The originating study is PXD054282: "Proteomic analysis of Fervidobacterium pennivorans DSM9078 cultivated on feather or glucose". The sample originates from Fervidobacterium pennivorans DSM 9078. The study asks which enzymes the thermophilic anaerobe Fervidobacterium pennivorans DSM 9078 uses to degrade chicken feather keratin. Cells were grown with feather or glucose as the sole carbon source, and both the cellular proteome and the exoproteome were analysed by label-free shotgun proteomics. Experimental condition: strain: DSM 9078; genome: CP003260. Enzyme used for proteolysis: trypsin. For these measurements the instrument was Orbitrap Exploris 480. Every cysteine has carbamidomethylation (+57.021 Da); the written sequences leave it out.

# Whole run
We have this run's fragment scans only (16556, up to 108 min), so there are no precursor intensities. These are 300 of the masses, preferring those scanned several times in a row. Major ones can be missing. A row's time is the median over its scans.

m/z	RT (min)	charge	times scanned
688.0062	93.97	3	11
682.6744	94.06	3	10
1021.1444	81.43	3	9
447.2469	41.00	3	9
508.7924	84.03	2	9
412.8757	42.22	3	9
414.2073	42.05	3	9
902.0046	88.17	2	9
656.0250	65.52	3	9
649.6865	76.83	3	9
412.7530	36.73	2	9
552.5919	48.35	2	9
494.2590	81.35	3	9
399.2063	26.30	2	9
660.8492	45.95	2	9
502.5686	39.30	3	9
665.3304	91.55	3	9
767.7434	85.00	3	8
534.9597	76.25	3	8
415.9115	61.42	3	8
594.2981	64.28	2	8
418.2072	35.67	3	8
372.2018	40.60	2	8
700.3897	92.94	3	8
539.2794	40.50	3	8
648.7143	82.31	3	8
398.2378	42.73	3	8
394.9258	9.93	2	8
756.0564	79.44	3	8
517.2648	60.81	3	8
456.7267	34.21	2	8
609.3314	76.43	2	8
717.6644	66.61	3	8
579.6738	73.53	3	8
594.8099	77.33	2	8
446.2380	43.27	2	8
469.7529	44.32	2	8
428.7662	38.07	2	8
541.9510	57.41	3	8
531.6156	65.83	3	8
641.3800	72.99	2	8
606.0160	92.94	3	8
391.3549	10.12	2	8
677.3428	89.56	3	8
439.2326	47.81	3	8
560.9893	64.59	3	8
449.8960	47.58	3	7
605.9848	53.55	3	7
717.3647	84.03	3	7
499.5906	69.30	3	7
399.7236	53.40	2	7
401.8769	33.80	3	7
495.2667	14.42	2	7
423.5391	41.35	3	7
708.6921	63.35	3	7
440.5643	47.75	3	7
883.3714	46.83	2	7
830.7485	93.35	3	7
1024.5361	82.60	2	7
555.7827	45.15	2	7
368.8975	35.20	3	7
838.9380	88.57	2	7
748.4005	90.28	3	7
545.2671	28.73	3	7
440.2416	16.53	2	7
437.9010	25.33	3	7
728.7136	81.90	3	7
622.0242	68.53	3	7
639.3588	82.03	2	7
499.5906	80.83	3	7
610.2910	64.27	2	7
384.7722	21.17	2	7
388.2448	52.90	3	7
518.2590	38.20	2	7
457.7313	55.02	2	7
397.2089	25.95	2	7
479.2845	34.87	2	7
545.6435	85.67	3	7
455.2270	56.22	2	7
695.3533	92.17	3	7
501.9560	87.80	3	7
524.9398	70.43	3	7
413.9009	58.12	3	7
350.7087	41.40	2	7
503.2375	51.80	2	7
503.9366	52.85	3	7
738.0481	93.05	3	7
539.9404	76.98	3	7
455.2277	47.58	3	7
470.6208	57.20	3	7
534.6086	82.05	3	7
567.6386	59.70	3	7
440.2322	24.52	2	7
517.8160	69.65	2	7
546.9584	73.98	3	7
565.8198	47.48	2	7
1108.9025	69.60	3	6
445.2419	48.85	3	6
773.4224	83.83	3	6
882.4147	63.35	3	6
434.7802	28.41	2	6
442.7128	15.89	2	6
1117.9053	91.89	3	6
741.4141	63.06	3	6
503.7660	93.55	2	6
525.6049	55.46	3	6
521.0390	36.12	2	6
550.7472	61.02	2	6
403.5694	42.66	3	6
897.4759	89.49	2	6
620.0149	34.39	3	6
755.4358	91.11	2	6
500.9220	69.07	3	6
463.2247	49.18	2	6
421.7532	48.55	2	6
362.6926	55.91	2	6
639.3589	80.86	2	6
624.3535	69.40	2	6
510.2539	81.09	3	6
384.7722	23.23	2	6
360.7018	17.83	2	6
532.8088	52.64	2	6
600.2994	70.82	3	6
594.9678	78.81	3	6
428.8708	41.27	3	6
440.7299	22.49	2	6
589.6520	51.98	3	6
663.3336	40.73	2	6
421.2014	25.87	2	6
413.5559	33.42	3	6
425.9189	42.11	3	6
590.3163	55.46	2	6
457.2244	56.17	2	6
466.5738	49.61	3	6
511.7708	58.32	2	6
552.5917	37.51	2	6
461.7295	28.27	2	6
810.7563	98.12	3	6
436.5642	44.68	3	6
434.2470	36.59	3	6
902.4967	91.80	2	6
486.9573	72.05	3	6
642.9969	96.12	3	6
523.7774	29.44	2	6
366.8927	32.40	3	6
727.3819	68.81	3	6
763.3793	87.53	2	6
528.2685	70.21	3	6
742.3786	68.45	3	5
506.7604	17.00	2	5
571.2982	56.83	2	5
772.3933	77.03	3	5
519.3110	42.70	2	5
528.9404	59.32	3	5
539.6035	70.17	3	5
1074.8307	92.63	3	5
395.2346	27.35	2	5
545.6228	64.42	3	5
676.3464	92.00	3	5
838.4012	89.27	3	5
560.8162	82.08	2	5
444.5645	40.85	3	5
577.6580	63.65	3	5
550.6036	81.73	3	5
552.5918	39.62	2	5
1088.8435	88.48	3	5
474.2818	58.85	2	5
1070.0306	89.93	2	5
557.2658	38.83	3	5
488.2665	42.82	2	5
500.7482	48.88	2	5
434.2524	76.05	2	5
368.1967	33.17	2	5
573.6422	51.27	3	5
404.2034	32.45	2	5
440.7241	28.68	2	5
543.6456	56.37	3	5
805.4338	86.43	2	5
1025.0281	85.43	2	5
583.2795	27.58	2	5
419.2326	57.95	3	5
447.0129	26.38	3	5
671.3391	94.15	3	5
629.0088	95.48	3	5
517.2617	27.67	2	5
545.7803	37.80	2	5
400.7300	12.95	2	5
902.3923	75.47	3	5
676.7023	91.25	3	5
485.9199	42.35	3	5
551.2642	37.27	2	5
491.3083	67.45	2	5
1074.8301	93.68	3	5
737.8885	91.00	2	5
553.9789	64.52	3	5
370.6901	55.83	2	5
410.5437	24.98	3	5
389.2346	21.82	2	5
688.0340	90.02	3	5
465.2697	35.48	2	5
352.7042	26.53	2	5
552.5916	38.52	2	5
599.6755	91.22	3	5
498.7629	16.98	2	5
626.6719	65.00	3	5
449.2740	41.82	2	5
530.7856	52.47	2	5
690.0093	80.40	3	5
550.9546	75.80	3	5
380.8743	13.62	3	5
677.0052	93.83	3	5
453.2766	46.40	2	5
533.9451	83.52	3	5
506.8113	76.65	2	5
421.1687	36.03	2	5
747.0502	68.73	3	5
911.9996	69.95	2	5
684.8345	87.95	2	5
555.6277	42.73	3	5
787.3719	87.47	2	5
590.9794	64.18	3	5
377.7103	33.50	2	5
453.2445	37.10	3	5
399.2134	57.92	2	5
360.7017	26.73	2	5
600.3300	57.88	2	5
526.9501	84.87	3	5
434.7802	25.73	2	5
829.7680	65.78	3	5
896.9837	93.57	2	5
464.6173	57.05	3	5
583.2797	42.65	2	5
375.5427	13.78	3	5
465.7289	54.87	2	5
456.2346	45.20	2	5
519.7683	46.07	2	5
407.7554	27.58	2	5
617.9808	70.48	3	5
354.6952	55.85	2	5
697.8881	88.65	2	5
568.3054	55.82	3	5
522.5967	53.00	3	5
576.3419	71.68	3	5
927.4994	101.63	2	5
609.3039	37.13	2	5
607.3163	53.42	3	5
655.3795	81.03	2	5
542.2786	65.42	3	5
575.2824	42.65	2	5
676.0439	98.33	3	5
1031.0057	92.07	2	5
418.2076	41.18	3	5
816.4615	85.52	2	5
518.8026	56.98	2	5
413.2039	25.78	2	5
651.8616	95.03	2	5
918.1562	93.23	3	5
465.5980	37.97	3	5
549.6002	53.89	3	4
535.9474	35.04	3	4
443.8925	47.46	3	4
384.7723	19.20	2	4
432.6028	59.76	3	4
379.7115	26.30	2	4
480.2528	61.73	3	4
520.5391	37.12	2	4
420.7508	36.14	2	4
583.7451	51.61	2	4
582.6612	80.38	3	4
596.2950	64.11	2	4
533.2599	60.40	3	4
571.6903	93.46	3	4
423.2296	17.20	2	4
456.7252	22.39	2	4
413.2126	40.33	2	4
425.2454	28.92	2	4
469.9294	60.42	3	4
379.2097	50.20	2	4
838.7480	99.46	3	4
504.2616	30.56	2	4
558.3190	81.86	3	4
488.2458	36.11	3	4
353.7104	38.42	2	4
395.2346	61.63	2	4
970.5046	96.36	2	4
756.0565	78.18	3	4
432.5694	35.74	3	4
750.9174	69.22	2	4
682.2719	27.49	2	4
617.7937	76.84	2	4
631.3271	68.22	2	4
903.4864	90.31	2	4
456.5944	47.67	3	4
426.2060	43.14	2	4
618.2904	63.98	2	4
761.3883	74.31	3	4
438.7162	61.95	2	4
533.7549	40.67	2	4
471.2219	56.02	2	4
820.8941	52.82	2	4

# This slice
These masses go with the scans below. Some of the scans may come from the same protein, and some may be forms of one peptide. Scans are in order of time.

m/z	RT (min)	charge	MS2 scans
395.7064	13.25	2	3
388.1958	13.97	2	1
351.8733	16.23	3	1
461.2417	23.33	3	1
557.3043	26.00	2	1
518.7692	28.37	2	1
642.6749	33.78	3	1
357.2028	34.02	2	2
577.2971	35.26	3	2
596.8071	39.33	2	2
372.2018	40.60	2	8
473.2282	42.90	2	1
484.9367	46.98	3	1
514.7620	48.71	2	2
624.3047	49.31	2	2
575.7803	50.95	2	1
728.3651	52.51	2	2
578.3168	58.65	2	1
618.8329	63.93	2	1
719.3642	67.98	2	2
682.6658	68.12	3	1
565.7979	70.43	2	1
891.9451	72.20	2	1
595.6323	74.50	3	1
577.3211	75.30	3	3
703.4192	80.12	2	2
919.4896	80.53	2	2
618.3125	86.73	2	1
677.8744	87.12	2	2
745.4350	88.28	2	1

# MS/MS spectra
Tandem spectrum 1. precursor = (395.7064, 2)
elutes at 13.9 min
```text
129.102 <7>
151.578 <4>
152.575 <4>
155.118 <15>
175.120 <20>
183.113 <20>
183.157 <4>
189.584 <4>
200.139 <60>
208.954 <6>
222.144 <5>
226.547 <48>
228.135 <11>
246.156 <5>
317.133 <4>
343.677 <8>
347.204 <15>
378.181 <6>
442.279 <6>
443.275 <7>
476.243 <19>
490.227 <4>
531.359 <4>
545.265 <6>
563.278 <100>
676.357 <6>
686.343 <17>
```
Fragment annotation: [(175.120, "y1"), (200.139, "a2"), (228.135, "b2"), (246.156, "y2"), (347.204, "y3"), (476.243, "y4"), (545.265, "b5"), (563.278, "y5"), (676.357, "y6")]
Proposed peptide: NLSETAR, 99%
From: Carbamate kinase (Ferpe_2062, H9UF15)

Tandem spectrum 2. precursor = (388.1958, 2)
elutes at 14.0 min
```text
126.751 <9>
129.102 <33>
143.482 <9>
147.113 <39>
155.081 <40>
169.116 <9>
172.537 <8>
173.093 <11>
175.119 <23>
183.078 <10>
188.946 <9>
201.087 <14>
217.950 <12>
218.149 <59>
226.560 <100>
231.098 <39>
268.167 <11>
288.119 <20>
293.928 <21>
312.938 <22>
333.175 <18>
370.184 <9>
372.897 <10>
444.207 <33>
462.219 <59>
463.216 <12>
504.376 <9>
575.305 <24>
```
Fragment annotation: [(129.102, "y1-H2O"), (147.113, "y1"), (173.093, "a2"), (183.078, "b2-H2O"), (201.087, "b2"), (218.149, "y2"), (333.175, "y3"), (444.207, "y4-H2O"), (462.219, "y4"), (575.305, "y5")]
Proposed peptide: EAIEDAK, 95%
From: Tripartite tricarboxylate transporter substrate binding protein (Ferpe_0139, H9U9V1)

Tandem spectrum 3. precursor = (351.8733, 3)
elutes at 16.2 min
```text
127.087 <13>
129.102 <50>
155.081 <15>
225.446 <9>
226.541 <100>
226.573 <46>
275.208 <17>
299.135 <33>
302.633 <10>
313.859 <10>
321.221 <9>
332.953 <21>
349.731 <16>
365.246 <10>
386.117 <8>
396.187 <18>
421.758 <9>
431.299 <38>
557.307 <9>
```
Fragment annotation: [(129.102, "y1-H2O"), (275.208, "y2"), (299.135, "GPGS internal"), (313.859, "y10^3"), (321.221, "y6^2"), (349.731, "y7^2"), (396.187, "PGSGP internal"), (421.758, "y9^2"), (431.299, "y4")]
Proposed peptide: GGPGSGPIGVKK, 90%
From: Probable glycine dehydrogenase (decarboxylating) subunit 2 (gcvPB, H9UCE6)

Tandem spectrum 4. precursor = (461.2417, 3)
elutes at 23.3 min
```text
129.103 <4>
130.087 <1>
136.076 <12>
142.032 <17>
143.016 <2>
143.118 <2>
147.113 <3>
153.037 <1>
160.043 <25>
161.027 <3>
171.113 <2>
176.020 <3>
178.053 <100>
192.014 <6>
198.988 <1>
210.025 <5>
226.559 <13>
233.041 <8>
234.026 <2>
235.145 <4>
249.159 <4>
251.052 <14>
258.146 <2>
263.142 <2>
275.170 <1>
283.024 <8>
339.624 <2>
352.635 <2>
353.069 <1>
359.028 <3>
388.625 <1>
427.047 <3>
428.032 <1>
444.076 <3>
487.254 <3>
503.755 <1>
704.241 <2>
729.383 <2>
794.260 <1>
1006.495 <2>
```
Fragment annotation: [(129.103, "y1-H2O"), (130.087, "y1-NH3"), (136.076, "imm(Y)"), (147.113, "y1"), (235.145, "a2"), (258.146, "y2-NH3"), (263.142, "b2"), (275.170, "y2"), (487.254, "y4"), (503.755, "y8^2"), (729.383, "y6"), (1006.495, "y8")]
Proposed peptide: VYINYNKPDQK, 90%
From: Carbamate kinase (Ferpe_2062, H9UF15)

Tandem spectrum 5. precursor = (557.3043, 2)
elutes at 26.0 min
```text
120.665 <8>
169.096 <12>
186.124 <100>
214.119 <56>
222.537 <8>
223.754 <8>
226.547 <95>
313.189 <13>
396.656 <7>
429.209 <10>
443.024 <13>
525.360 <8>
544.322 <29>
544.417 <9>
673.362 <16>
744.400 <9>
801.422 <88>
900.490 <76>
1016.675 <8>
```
Fragment annotation: [(186.124, "a2"), (214.119, "b2"), (313.189, "b3"), (544.322, "y6"), (673.362, "y7"), (744.400, "y8"), (801.422, "y9"), (900.490, "y10")]
Proposed peptide: NVVGAEGAVAAR, 90%
From: Tripartite tricarboxylate transporter substrate binding protein (Ferpe_0139, H9U9V1)

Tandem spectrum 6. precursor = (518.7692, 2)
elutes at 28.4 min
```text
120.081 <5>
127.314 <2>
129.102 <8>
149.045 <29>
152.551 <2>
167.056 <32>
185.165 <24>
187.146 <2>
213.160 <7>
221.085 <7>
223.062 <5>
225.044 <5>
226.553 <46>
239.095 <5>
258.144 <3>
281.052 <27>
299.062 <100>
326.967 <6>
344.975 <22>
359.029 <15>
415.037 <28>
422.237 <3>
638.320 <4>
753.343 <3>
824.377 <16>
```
Fragment annotation: [(120.081, "imm(F)"), (129.102, "y1-H2O"), (185.165, "a2"), (213.160, "b2"), (258.144, "y2-NH3"), (422.237, "y3"), (638.320, "y5"), (753.343, "y6"), (824.377, "y7")]
Proposed peptide: IVADSEFQK, 99%
From: Tripartite tricarboxylate transporter substrate binding protein (Ferpe_0139, H9U9V1)

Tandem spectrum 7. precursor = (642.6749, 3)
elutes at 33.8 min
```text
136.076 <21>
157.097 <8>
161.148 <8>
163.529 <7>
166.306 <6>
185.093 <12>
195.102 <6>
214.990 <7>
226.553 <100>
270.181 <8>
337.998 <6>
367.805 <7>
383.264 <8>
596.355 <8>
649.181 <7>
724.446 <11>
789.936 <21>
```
Fragment annotation: [(136.076, "imm(Y)"), (157.097, "a2"), (185.093, "b2"), (724.446, "y6"), (789.936, "y14^2")]
Proposed peptide: SPYPSDKAENLPNRIPK, 60% or anything else, 40%
From: Fibronectin type III domain-containing protein (Ferpe_0089, H9U9Q8), if the peptide is right

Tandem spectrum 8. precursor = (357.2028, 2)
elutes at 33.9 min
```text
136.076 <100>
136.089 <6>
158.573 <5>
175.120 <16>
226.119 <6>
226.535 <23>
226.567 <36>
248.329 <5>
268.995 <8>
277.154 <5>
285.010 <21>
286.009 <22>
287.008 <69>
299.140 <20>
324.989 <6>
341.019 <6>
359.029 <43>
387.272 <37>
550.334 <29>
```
Fragment annotation: -
Proposed peptide: no peptide assigned

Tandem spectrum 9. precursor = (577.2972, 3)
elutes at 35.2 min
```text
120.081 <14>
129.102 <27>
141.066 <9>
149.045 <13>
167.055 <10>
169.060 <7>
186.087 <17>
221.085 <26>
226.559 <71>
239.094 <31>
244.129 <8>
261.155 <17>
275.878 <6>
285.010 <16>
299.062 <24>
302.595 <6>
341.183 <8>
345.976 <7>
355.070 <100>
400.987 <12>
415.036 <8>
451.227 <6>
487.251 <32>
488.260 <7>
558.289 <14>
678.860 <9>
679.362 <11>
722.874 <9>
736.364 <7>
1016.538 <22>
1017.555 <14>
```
Fragment annotation: [(120.081, "imm(F)"), (129.102, "y1-H2O"), (169.060, "b2-NH3"), (186.087, "b2"), (244.129, "y4^2"), (261.155, "y2"), (341.183, "PDK internal"), (487.251, "y4"), (558.289, "y5"), (678.860, "y12^2"), (679.362, "y12^2 isotope"), (1016.538, "y9")]
Proposed peptide: ANTSPDKPTLFAPENK, 90%
From: Fibronectin type III domain-containing protein (Ferpe_0089, H9U9Q8)

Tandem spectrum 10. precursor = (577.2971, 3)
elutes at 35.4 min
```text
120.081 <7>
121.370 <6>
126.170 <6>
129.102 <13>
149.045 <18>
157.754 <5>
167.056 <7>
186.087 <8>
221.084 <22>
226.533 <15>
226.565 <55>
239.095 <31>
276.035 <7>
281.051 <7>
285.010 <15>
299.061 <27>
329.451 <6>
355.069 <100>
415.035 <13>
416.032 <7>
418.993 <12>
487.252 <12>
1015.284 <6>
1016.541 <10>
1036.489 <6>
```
Same precursor as scan 9 and at about the same time. The peaks in common include that scan's b2, y4 and y9.
Fragment annotation: [(120.081, "imm(F)"), (129.102, "y1-H2O"), (186.087, "b2"), (487.252, "y4"), (1016.541, "y9")]
Proposed peptide: ANTSPDKPTLFAPENK, 60% or anything else, 40%
From: Fibronectin type III domain-containing protein (Ferpe_0089, H9U9Q8), if the peptide is right

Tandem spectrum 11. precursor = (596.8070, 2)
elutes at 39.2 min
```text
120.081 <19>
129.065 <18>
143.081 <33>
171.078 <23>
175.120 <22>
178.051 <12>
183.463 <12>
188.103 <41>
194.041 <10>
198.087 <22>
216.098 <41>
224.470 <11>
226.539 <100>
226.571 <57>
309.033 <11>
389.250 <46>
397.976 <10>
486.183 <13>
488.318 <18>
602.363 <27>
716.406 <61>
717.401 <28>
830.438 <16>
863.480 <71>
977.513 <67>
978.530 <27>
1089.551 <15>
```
Fragment annotation: [(120.081, "imm(F)"), (175.120, "y1"), (188.103, "a2"), (198.087, "b2-H2O"), (216.098, "b2"), (389.250, "y3"), (488.318, "y4"), (602.363, "y5"), (716.406, "y6"), (863.480, "y7"), (977.513, "y8")]
Proposed peptide: NTNFNNVTLR, 99%
From: Fibronectin type III domain-containing protein (Ferpe_0089, H9U9Q8)

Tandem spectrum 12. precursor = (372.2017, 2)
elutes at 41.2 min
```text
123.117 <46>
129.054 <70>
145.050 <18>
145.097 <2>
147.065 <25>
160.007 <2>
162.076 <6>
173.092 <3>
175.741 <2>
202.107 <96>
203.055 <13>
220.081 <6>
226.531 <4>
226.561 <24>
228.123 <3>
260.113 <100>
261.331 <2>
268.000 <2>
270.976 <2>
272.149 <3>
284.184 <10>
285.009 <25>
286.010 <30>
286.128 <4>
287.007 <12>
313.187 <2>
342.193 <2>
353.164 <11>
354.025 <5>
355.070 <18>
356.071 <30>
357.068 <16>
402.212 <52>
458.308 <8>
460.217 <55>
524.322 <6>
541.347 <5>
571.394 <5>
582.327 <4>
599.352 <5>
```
Fragment annotation: -
Proposed peptide: not identified

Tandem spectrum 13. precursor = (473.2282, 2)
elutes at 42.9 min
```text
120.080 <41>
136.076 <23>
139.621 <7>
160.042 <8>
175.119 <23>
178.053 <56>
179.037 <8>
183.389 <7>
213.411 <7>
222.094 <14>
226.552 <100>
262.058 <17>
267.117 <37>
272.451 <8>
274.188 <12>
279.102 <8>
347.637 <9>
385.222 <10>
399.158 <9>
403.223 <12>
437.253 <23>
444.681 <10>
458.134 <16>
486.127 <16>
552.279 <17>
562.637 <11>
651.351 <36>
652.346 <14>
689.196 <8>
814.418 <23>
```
Fragment annotation: [(136.076, "imm(Y)"), (175.119, "y1"), (267.117, "a2"), (274.188, "y2"), (437.253, "y3"), (552.279, "y4"), (651.351, "y5"), (814.418, "y6")]
Proposed peptide: MYVDYVR, 99%
From: Beta-glucanase/beta-glucan synthetase (Ferpe_0438, H9UAN5)

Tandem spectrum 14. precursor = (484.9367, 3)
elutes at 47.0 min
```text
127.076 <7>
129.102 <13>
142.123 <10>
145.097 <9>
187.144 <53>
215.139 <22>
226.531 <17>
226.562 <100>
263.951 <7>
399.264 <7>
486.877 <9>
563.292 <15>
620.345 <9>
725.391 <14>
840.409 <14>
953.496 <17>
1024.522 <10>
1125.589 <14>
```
Fragment annotation: [(129.102, "y1-H2O"), (187.144, "a2"), (215.139, "b2"), (399.264, "ITAI internal"), (563.292, "y10^2"), (725.391, "y6"), (840.409, "y7"), (953.496, "y8"), (1024.522, "y9"), (1125.589, "y10")]
Proposed peptide: LTITAIDKYGETK, 99%
From: Fibronectin type III domain-containing protein (Ferpe_0089, H9U9Q8)

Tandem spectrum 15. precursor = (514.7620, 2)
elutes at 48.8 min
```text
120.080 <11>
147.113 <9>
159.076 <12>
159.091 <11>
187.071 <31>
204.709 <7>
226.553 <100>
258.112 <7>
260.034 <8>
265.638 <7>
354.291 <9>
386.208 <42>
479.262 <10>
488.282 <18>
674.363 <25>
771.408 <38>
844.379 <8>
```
Fragment annotation: [(147.113, "y1"), (159.076, "a2"), (159.091, "imm(W)"), (187.071, "b2"), (258.112, "b3"), (386.208, "y6^2"), (488.282, "y4"), (674.363, "y5"), (771.408, "y6")]
Proposed peptide: ADAPWNNLK, 99%
From: Tripartite tricarboxylate transporter substrate binding protein (Ferpe_0139, H9U9V1)

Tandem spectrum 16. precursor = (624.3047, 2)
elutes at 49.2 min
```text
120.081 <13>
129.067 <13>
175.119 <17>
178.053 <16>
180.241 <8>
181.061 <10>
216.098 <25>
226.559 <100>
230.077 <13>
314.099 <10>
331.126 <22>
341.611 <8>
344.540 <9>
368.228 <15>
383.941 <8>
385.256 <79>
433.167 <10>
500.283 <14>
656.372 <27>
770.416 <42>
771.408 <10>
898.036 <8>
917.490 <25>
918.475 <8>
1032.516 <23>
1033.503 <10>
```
Fragment annotation: [(120.081, "imm(F)"), (175.119, "y1"), (216.098, "b2"), (230.077, "ND internal"), (314.099, "b3-NH3"), (331.126, "b3"), (368.228, "y3-NH3"), (385.256, "y3"), (500.283, "y4"), (656.372, "y6"), (770.416, "y7"), (917.490, "y8"), (1032.516, "y9")]
Proposed peptide: TNDFNGVDPIR, 99%
From: Fibronectin type III domain-containing protein (Ferpe_0089, H9U9Q8)

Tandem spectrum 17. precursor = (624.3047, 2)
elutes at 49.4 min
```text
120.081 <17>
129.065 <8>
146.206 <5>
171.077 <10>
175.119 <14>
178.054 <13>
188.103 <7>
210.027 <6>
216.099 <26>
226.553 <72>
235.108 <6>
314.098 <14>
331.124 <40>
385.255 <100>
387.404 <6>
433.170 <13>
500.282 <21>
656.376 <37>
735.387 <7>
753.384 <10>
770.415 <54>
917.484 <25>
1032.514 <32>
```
Same precursor as scan 16 and at about the same time. Shared peaks include scan 16's b3, y1, y3, y4, y6, y7, y8 and y9.
Fragment annotation: [(120.081, "imm(F)"), (175.119, "y1"), (188.103, "a2"), (216.099, "b2"), (314.098, "b3-NH3"), (331.124, "b3"), (385.255, "y3"), (500.282, "y4"), (656.376, "y6"), (753.384, "y7-NH3"), (770.415, "y7"), (917.484, "y8"), (1032.514, "y9")]
Proposed peptide: TNDFNGVDPIR, 99%
From: Fibronectin type III domain-containing protein (Ferpe_0089, H9U9Q8)

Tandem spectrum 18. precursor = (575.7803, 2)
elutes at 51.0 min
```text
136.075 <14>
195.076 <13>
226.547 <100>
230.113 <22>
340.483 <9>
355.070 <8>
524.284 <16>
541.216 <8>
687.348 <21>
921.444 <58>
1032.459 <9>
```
Fragment annotation: [(136.075, "imm(Y)"), (230.113, "b2"), (524.284, "y4"), (687.348, "y5"), (921.444, "y7"), (1032.459, "y8-NH3")]
Proposed peptide: TQSFYFTTR, 90%
From: Fibronectin type III domain-containing protein (Ferpe_0089, H9U9Q8)

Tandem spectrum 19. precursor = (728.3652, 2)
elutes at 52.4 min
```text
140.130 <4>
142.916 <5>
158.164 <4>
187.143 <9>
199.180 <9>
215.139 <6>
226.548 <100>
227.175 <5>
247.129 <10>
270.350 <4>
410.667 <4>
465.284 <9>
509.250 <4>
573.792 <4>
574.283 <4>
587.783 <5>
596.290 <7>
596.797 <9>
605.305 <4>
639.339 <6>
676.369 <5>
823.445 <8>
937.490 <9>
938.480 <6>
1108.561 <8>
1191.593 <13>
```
Fragment annotation: -
Proposed peptide: not identified

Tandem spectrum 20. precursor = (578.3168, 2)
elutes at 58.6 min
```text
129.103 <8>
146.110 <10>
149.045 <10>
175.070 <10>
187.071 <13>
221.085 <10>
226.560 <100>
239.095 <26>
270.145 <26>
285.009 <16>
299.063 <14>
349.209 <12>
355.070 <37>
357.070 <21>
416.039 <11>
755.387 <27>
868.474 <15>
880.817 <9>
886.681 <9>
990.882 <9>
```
Fragment annotation: [(129.103, "y1-H2O"), (175.070, "b2"), (270.145, "b3-H2O"), (349.209, "y3"), (755.387, "y7"), (868.474, "y8")]
Proposed peptide: SSLLSATFTTK, 90%
From: Fibronectin type III domain-containing protein (Ferpe_0089, H9U9Q8)

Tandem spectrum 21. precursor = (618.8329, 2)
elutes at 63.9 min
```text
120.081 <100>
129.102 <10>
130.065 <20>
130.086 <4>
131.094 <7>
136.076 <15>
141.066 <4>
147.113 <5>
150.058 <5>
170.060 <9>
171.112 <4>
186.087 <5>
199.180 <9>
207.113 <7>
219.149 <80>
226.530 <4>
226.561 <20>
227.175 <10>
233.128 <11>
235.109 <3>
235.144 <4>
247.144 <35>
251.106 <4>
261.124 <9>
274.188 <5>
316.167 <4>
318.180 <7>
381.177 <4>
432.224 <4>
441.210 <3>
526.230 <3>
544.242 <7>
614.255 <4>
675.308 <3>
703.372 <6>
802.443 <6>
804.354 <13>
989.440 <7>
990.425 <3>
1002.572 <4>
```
Fragment annotation: [(136.076, "imm(Y)"), (207.113, "a2"), (235.109, "b2"), (274.188, "y2"), (703.372, "y6"), (802.443, "y7"), (1002.572, "y9")]
Proposed peptide: AYSLVSLNDVR, 90%
From: DUF5723 domain-containing protein (Ferpe_1911, H9UEL7)

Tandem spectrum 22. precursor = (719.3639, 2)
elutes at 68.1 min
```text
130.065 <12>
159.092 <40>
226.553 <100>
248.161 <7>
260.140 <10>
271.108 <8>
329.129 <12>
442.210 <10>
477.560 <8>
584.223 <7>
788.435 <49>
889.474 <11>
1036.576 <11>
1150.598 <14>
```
Fragment annotation: [(159.092, "imm(W)"), (248.161, "y2"), (260.140, "a2"), (329.129, "PAC internal"), (442.210, "PACI internal"), (788.435, "y7"), (889.474, "y8"), (1150.598, "y10")]
Proposed peptide: WTNFTPACIVTK, 90%
From: Tripartite tricarboxylate transporter substrate binding protein (Ferpe_0139, H9U9V1)

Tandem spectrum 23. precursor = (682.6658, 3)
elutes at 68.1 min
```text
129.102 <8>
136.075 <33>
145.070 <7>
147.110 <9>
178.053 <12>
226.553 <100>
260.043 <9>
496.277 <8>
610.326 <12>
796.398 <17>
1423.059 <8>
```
Fragment annotation: [(129.102, "y1-H2O"), (136.075, "imm(Y)"), (147.110, "y1"), (496.277, "y4"), (610.326, "y5"), (796.398, "y6")]
Proposed peptide: LKENDSIASEYWNFTTK, 90%
From: Fibronectin type III domain-containing protein (Ferpe_0089, H9U9Q8)

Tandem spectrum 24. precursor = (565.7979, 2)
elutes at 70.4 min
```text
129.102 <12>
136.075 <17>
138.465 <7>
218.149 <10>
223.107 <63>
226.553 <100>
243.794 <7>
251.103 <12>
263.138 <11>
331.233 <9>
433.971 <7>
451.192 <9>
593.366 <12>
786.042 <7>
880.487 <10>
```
Fragment annotation: [(129.102, "y1-H2O"), (136.075, "imm(Y)"), (218.149, "y2"), (223.107, "a2"), (251.103, "b2"), (263.138, "YV internal"), (331.233, "y3"), (593.366, "y5"), (880.487, "y7")]
Proposed peptide: SYTWYVLAK, 99%
From: Fibronectin type III domain-containing protein (Ferpe_0089, H9U9Q8)

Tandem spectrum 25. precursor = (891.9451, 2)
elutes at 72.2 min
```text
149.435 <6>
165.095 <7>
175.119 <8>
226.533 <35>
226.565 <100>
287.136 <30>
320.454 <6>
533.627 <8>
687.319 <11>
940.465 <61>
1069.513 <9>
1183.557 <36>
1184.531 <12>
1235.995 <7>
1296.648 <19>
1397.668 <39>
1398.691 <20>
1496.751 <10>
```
Fragment annotation: [(175.119, "y1"), (287.136, "b3"), (687.319, "y4"), (940.465, "b9"), (1069.513, "y8"), (1183.557, "y9"), (1296.648, "y10"), (1397.668, "y11"), (1496.751, "y12")]
Proposed peptide: SAQVTLNEPGVYYWR, 99%
From: Fibronectin type III domain-containing protein (Ferpe_0089, H9U9Q8)

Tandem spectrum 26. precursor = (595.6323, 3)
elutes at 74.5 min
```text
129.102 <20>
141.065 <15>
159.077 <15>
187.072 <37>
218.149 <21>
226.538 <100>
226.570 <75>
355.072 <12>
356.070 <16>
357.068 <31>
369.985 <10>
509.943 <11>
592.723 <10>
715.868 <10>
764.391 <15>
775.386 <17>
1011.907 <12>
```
Fragment annotation: [(129.102, "y1-H2O"), (159.077, "a2"), (187.072, "b2"), (218.149, "y2"), (715.868, "y12^2"), (764.391, "y13^2"), (775.386, "y7")]
Proposed peptide: ADAPWNNLKEAIEDAK, 90%
From: Tripartite tricarboxylate transporter substrate binding protein (Ferpe_0139, H9U9V1)

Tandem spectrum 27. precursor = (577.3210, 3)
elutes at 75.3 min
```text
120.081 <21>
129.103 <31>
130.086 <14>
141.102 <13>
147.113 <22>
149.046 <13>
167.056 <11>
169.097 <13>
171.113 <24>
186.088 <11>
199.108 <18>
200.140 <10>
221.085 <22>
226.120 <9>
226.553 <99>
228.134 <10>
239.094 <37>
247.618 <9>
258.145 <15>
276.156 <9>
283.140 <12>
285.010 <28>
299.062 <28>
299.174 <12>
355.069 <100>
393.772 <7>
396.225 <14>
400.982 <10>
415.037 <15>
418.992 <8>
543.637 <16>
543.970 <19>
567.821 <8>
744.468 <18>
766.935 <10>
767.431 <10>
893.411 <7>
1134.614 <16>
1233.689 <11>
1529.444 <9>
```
Fragment annotation: [(120.081, "imm(F)"), (129.103, "y1-H2O"), (130.086, "y1-NH3"), (147.113, "y1"), (171.113, "a2"), (199.108, "b2"), (258.145, "y2-H2O"), (276.156, "y2"), (283.140, "PAN internal"), (299.174, "ANI internal"), (396.225, "PANI internal"), (543.637, "y14^3"), (543.970, "y14^3 isotope"), (567.821, "y9^2"), (744.468, "y6"), (1134.614, "y9"), (1233.689, "y10")]
Proposed peptide: TPANIVNEFNKIIEK, 90%
From: Tripartite tricarboxylate transporter substrate binding protein (Ferpe_0139, H9U9V1)

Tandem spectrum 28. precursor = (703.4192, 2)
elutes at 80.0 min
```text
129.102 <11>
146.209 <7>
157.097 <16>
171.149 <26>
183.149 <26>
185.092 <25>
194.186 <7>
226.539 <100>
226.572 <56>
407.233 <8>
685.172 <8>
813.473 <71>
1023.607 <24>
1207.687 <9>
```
Fragment annotation: [(129.102, "y1-H2O"), (171.149, "a2"), (407.233, "y7^2"), (813.473, "y7"), (1023.607, "y9"), (1207.687, "y11")]
Proposed peptide: VVPSPIPLDIVEK, 85% or anything else, 15%
From: Carbamate kinase (Ferpe_2062, H9UF15)

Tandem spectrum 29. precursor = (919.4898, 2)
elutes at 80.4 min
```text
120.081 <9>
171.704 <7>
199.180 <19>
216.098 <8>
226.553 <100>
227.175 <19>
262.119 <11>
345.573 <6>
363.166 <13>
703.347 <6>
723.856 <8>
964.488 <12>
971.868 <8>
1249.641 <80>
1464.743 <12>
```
Fragment annotation: [(120.081, "imm(F)"), (199.180, "a2"), (216.098, "NT internal"), (227.175, "b2"), (262.119, "FN internal"), (363.166, "FNT internal"), (723.856, "y13-H2O^2"), (1249.641, "y11"), (1464.743, "y13")]
Proposed peptide: LIFNTPTSGEYEVIVR, 60% or anything else, 40%
From: Fibronectin type III domain-containing protein (Ferpe_0089, H9U9Q8), if the peptide is right

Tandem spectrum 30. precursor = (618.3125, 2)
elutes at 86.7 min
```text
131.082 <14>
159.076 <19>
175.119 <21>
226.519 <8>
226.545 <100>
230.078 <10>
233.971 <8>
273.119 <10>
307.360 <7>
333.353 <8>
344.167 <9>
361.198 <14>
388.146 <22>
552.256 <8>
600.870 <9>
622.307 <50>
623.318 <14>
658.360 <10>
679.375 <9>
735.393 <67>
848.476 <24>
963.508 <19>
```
Fragment annotation: [(131.082, "a2"), (159.076, "b2"), (175.119, "y1"), (230.078, "ND internal"), (273.119, "b3"), (344.167, "y2-NH3"), (361.198, "y2"), (388.146, "b4"), (622.307, "y4"), (735.393, "y5"), (848.476, "y6"), (963.508, "y7")]
Proposed peptide: TGNDLLNFWR, 99%
From: Tripartite tricarboxylate transporter substrate binding protein (Ferpe_0139, H9U9V1)

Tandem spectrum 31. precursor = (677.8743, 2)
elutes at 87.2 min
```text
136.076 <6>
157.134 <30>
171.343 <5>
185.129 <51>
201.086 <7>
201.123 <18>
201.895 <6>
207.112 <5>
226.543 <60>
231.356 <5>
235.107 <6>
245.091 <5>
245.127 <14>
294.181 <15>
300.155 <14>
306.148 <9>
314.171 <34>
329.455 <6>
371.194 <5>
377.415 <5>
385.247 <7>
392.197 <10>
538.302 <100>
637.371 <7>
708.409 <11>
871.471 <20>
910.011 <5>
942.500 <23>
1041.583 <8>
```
Fragment annotation: [(136.076, "imm(Y)"), (157.134, "a2"), (185.129, "b2"), (201.086, "AE internal"), (207.112, "AY-CO internal"), (235.107, "AY internal"), (245.127, "PF internal"), (294.181, "y2"), (300.155, "AEV internal"), (314.171, "b3"), (371.194, "AEVA internal"), (392.197, "PFF internal"), (538.302, "y4"), (637.371, "y5"), (708.409, "y6"), (871.471, "y7"), (942.500, "y8"), (1041.583, "y9")]
Proposed peptide: LAEVAYAVPFFK, 99%
From: Tripartite tricarboxylate transporter substrate binding protein (Ferpe_0139, H9U9V1)

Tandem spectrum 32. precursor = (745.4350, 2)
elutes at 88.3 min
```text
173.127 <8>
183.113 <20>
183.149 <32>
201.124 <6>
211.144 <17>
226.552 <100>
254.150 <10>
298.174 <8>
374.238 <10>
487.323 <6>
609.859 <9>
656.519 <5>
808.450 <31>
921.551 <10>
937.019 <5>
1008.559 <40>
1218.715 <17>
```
Fragment annotation: [(173.127, "a2"), (183.113, "b2-H2O"), (183.149, "PI-CO internal"), (201.124, "b2"), (211.144, "PI internal"), (254.150, "b3-H2O"), (298.174, "PIS internal"), (374.238, "y3"), (487.323, "y4"), (609.859, "y11^2"), (808.450, "y7"), (921.551, "y8"), (1008.559, "y9"), (1218.715, "y11")]
Proposed peptide: LSAPISLGTYLNLK, 99%
From: DUF5723 domain-containing protein (Ferpe_1911, H9UEL7)

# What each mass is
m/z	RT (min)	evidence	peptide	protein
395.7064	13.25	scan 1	NLSETAR	Carbamate kinase (H9UF15)
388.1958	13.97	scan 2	EAIEDAK	Tripartite tricarboxylate transporter substrate binding protein (H9U9V1)
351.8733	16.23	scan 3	GGPGSGPIGVKK	gcvPB
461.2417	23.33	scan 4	VYINYNKPDQK	Carbamate kinase (H9UF15)
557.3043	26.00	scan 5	NVVGAEGAVAAR	Tripartite tricarboxylate transporter substrate binding protein (H9U9V1)
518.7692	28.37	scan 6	IVADSEFQK	Tripartite tricarboxylate transporter substrate binding protein (H9U9V1)
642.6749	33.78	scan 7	SPYPSDKAENLPNRIPK (uncertain)	Fibronectin type III domain-containing protein (H9U9Q8), if the peptide is right
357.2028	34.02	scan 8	unlabelled	-
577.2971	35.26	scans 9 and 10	ANTSPDKPTLFAPENK	Fibronectin type III domain-containing protein (H9U9Q8)
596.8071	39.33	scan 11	NTNFNNVTLR	Fibronectin type III domain-containing protein (H9U9Q8)
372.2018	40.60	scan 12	unlabelled	-
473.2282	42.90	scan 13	MYVDYVR	Beta-glucanase/beta-glucan synthetase (H9UAN5)
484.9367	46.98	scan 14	LTITAIDKYGETK	Fibronectin type III domain-containing protein (H9U9Q8)
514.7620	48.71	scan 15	ADAPWNNLK	Tripartite tricarboxylate transporter substrate binding protein (H9U9V1)
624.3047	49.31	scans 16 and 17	TNDFNGVDPIR	Fibronectin type III domain-containing protein (H9U9Q8)
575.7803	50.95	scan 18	TQSFYFTTR	Fibronectin type III domain-containing protein (H9U9Q8)
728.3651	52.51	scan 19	unlabelled	-
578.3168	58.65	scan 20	SSLLSATFTTK	Fibronectin type III domain-containing protein (H9U9Q8)
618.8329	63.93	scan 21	AYSLVSLNDVR	DUF5723 domain-containing protein (H9UEL7)
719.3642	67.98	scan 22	WTNFTPACIVTK	Tripartite tricarboxylate transporter substrate binding protein (H9U9V1)
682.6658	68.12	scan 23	LKENDSIASEYWNFTTK	Fibronectin type III domain-containing protein (H9U9Q8)
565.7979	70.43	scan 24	SYTWYVLAK	Fibronectin type III domain-containing protein (H9U9Q8)
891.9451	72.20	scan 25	SAQVTLNEPGVYYWR	Fibronectin type III domain-containing protein (H9U9Q8)
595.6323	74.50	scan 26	ADAPWNNLKEAIEDAK	Tripartite tricarboxylate transporter substrate binding protein (H9U9V1)
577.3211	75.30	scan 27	TPANIVNEFNKIIEK	Tripartite tricarboxylate transporter substrate binding protein (H9U9V1)
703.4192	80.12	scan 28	VVPSPIPLDIVEK	Carbamate kinase (H9UF15)
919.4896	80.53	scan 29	LIFNTPTSGEYEVIVR (uncertain)	Fibronectin type III domain-containing protein (H9U9Q8), if the peptide is right
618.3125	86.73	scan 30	TGNDLLNFWR	Tripartite tricarboxylate transporter substrate binding protein (H9U9V1)
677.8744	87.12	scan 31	LAEVAYAVPFFK	Tripartite tricarboxylate transporter substrate binding protein (H9U9V1)
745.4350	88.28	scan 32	LSAPISLGTYLNLK	DUF5723 domain-containing protein (H9UEL7)

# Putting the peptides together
- Scans 1, 4 and 28: 3 peptides of Carbamate kinase (Ferpe_2062, H9UF15). These scans cover residues 29-35, 161-173 and 237-247 of its 311 residues.
- Scans 2, 5, 6, 15, 22, 26, 27, 30 and 31: 9 peptides of Tripartite tricarboxylate transporter substrate binding protein (Ferpe_0139, H9U9V1). These scans cover residues 66-77, 109-120, 129-144, 257-280 and 282-303 of its 317 residues.
- Scans 9, 11, 14, 16, 17, 18, 20, 23, 24 and 25: 9 peptides of Fibronectin type III domain-containing protein (Ferpe_0089, H9U9Q8). These scans cover residues 111-127, 215-225, 298-335, 398-406, 543-552, 681-691 and 696-710 of its 733 residues. Scans 7, 10 and 29 may belong here too.
- Scans 21 and 32: 2 peptides of DUF5723 domain-containing protein (Ferpe_1911, H9UEL7). These scans cover residues 88-101 and 207-217 of its 406 residues.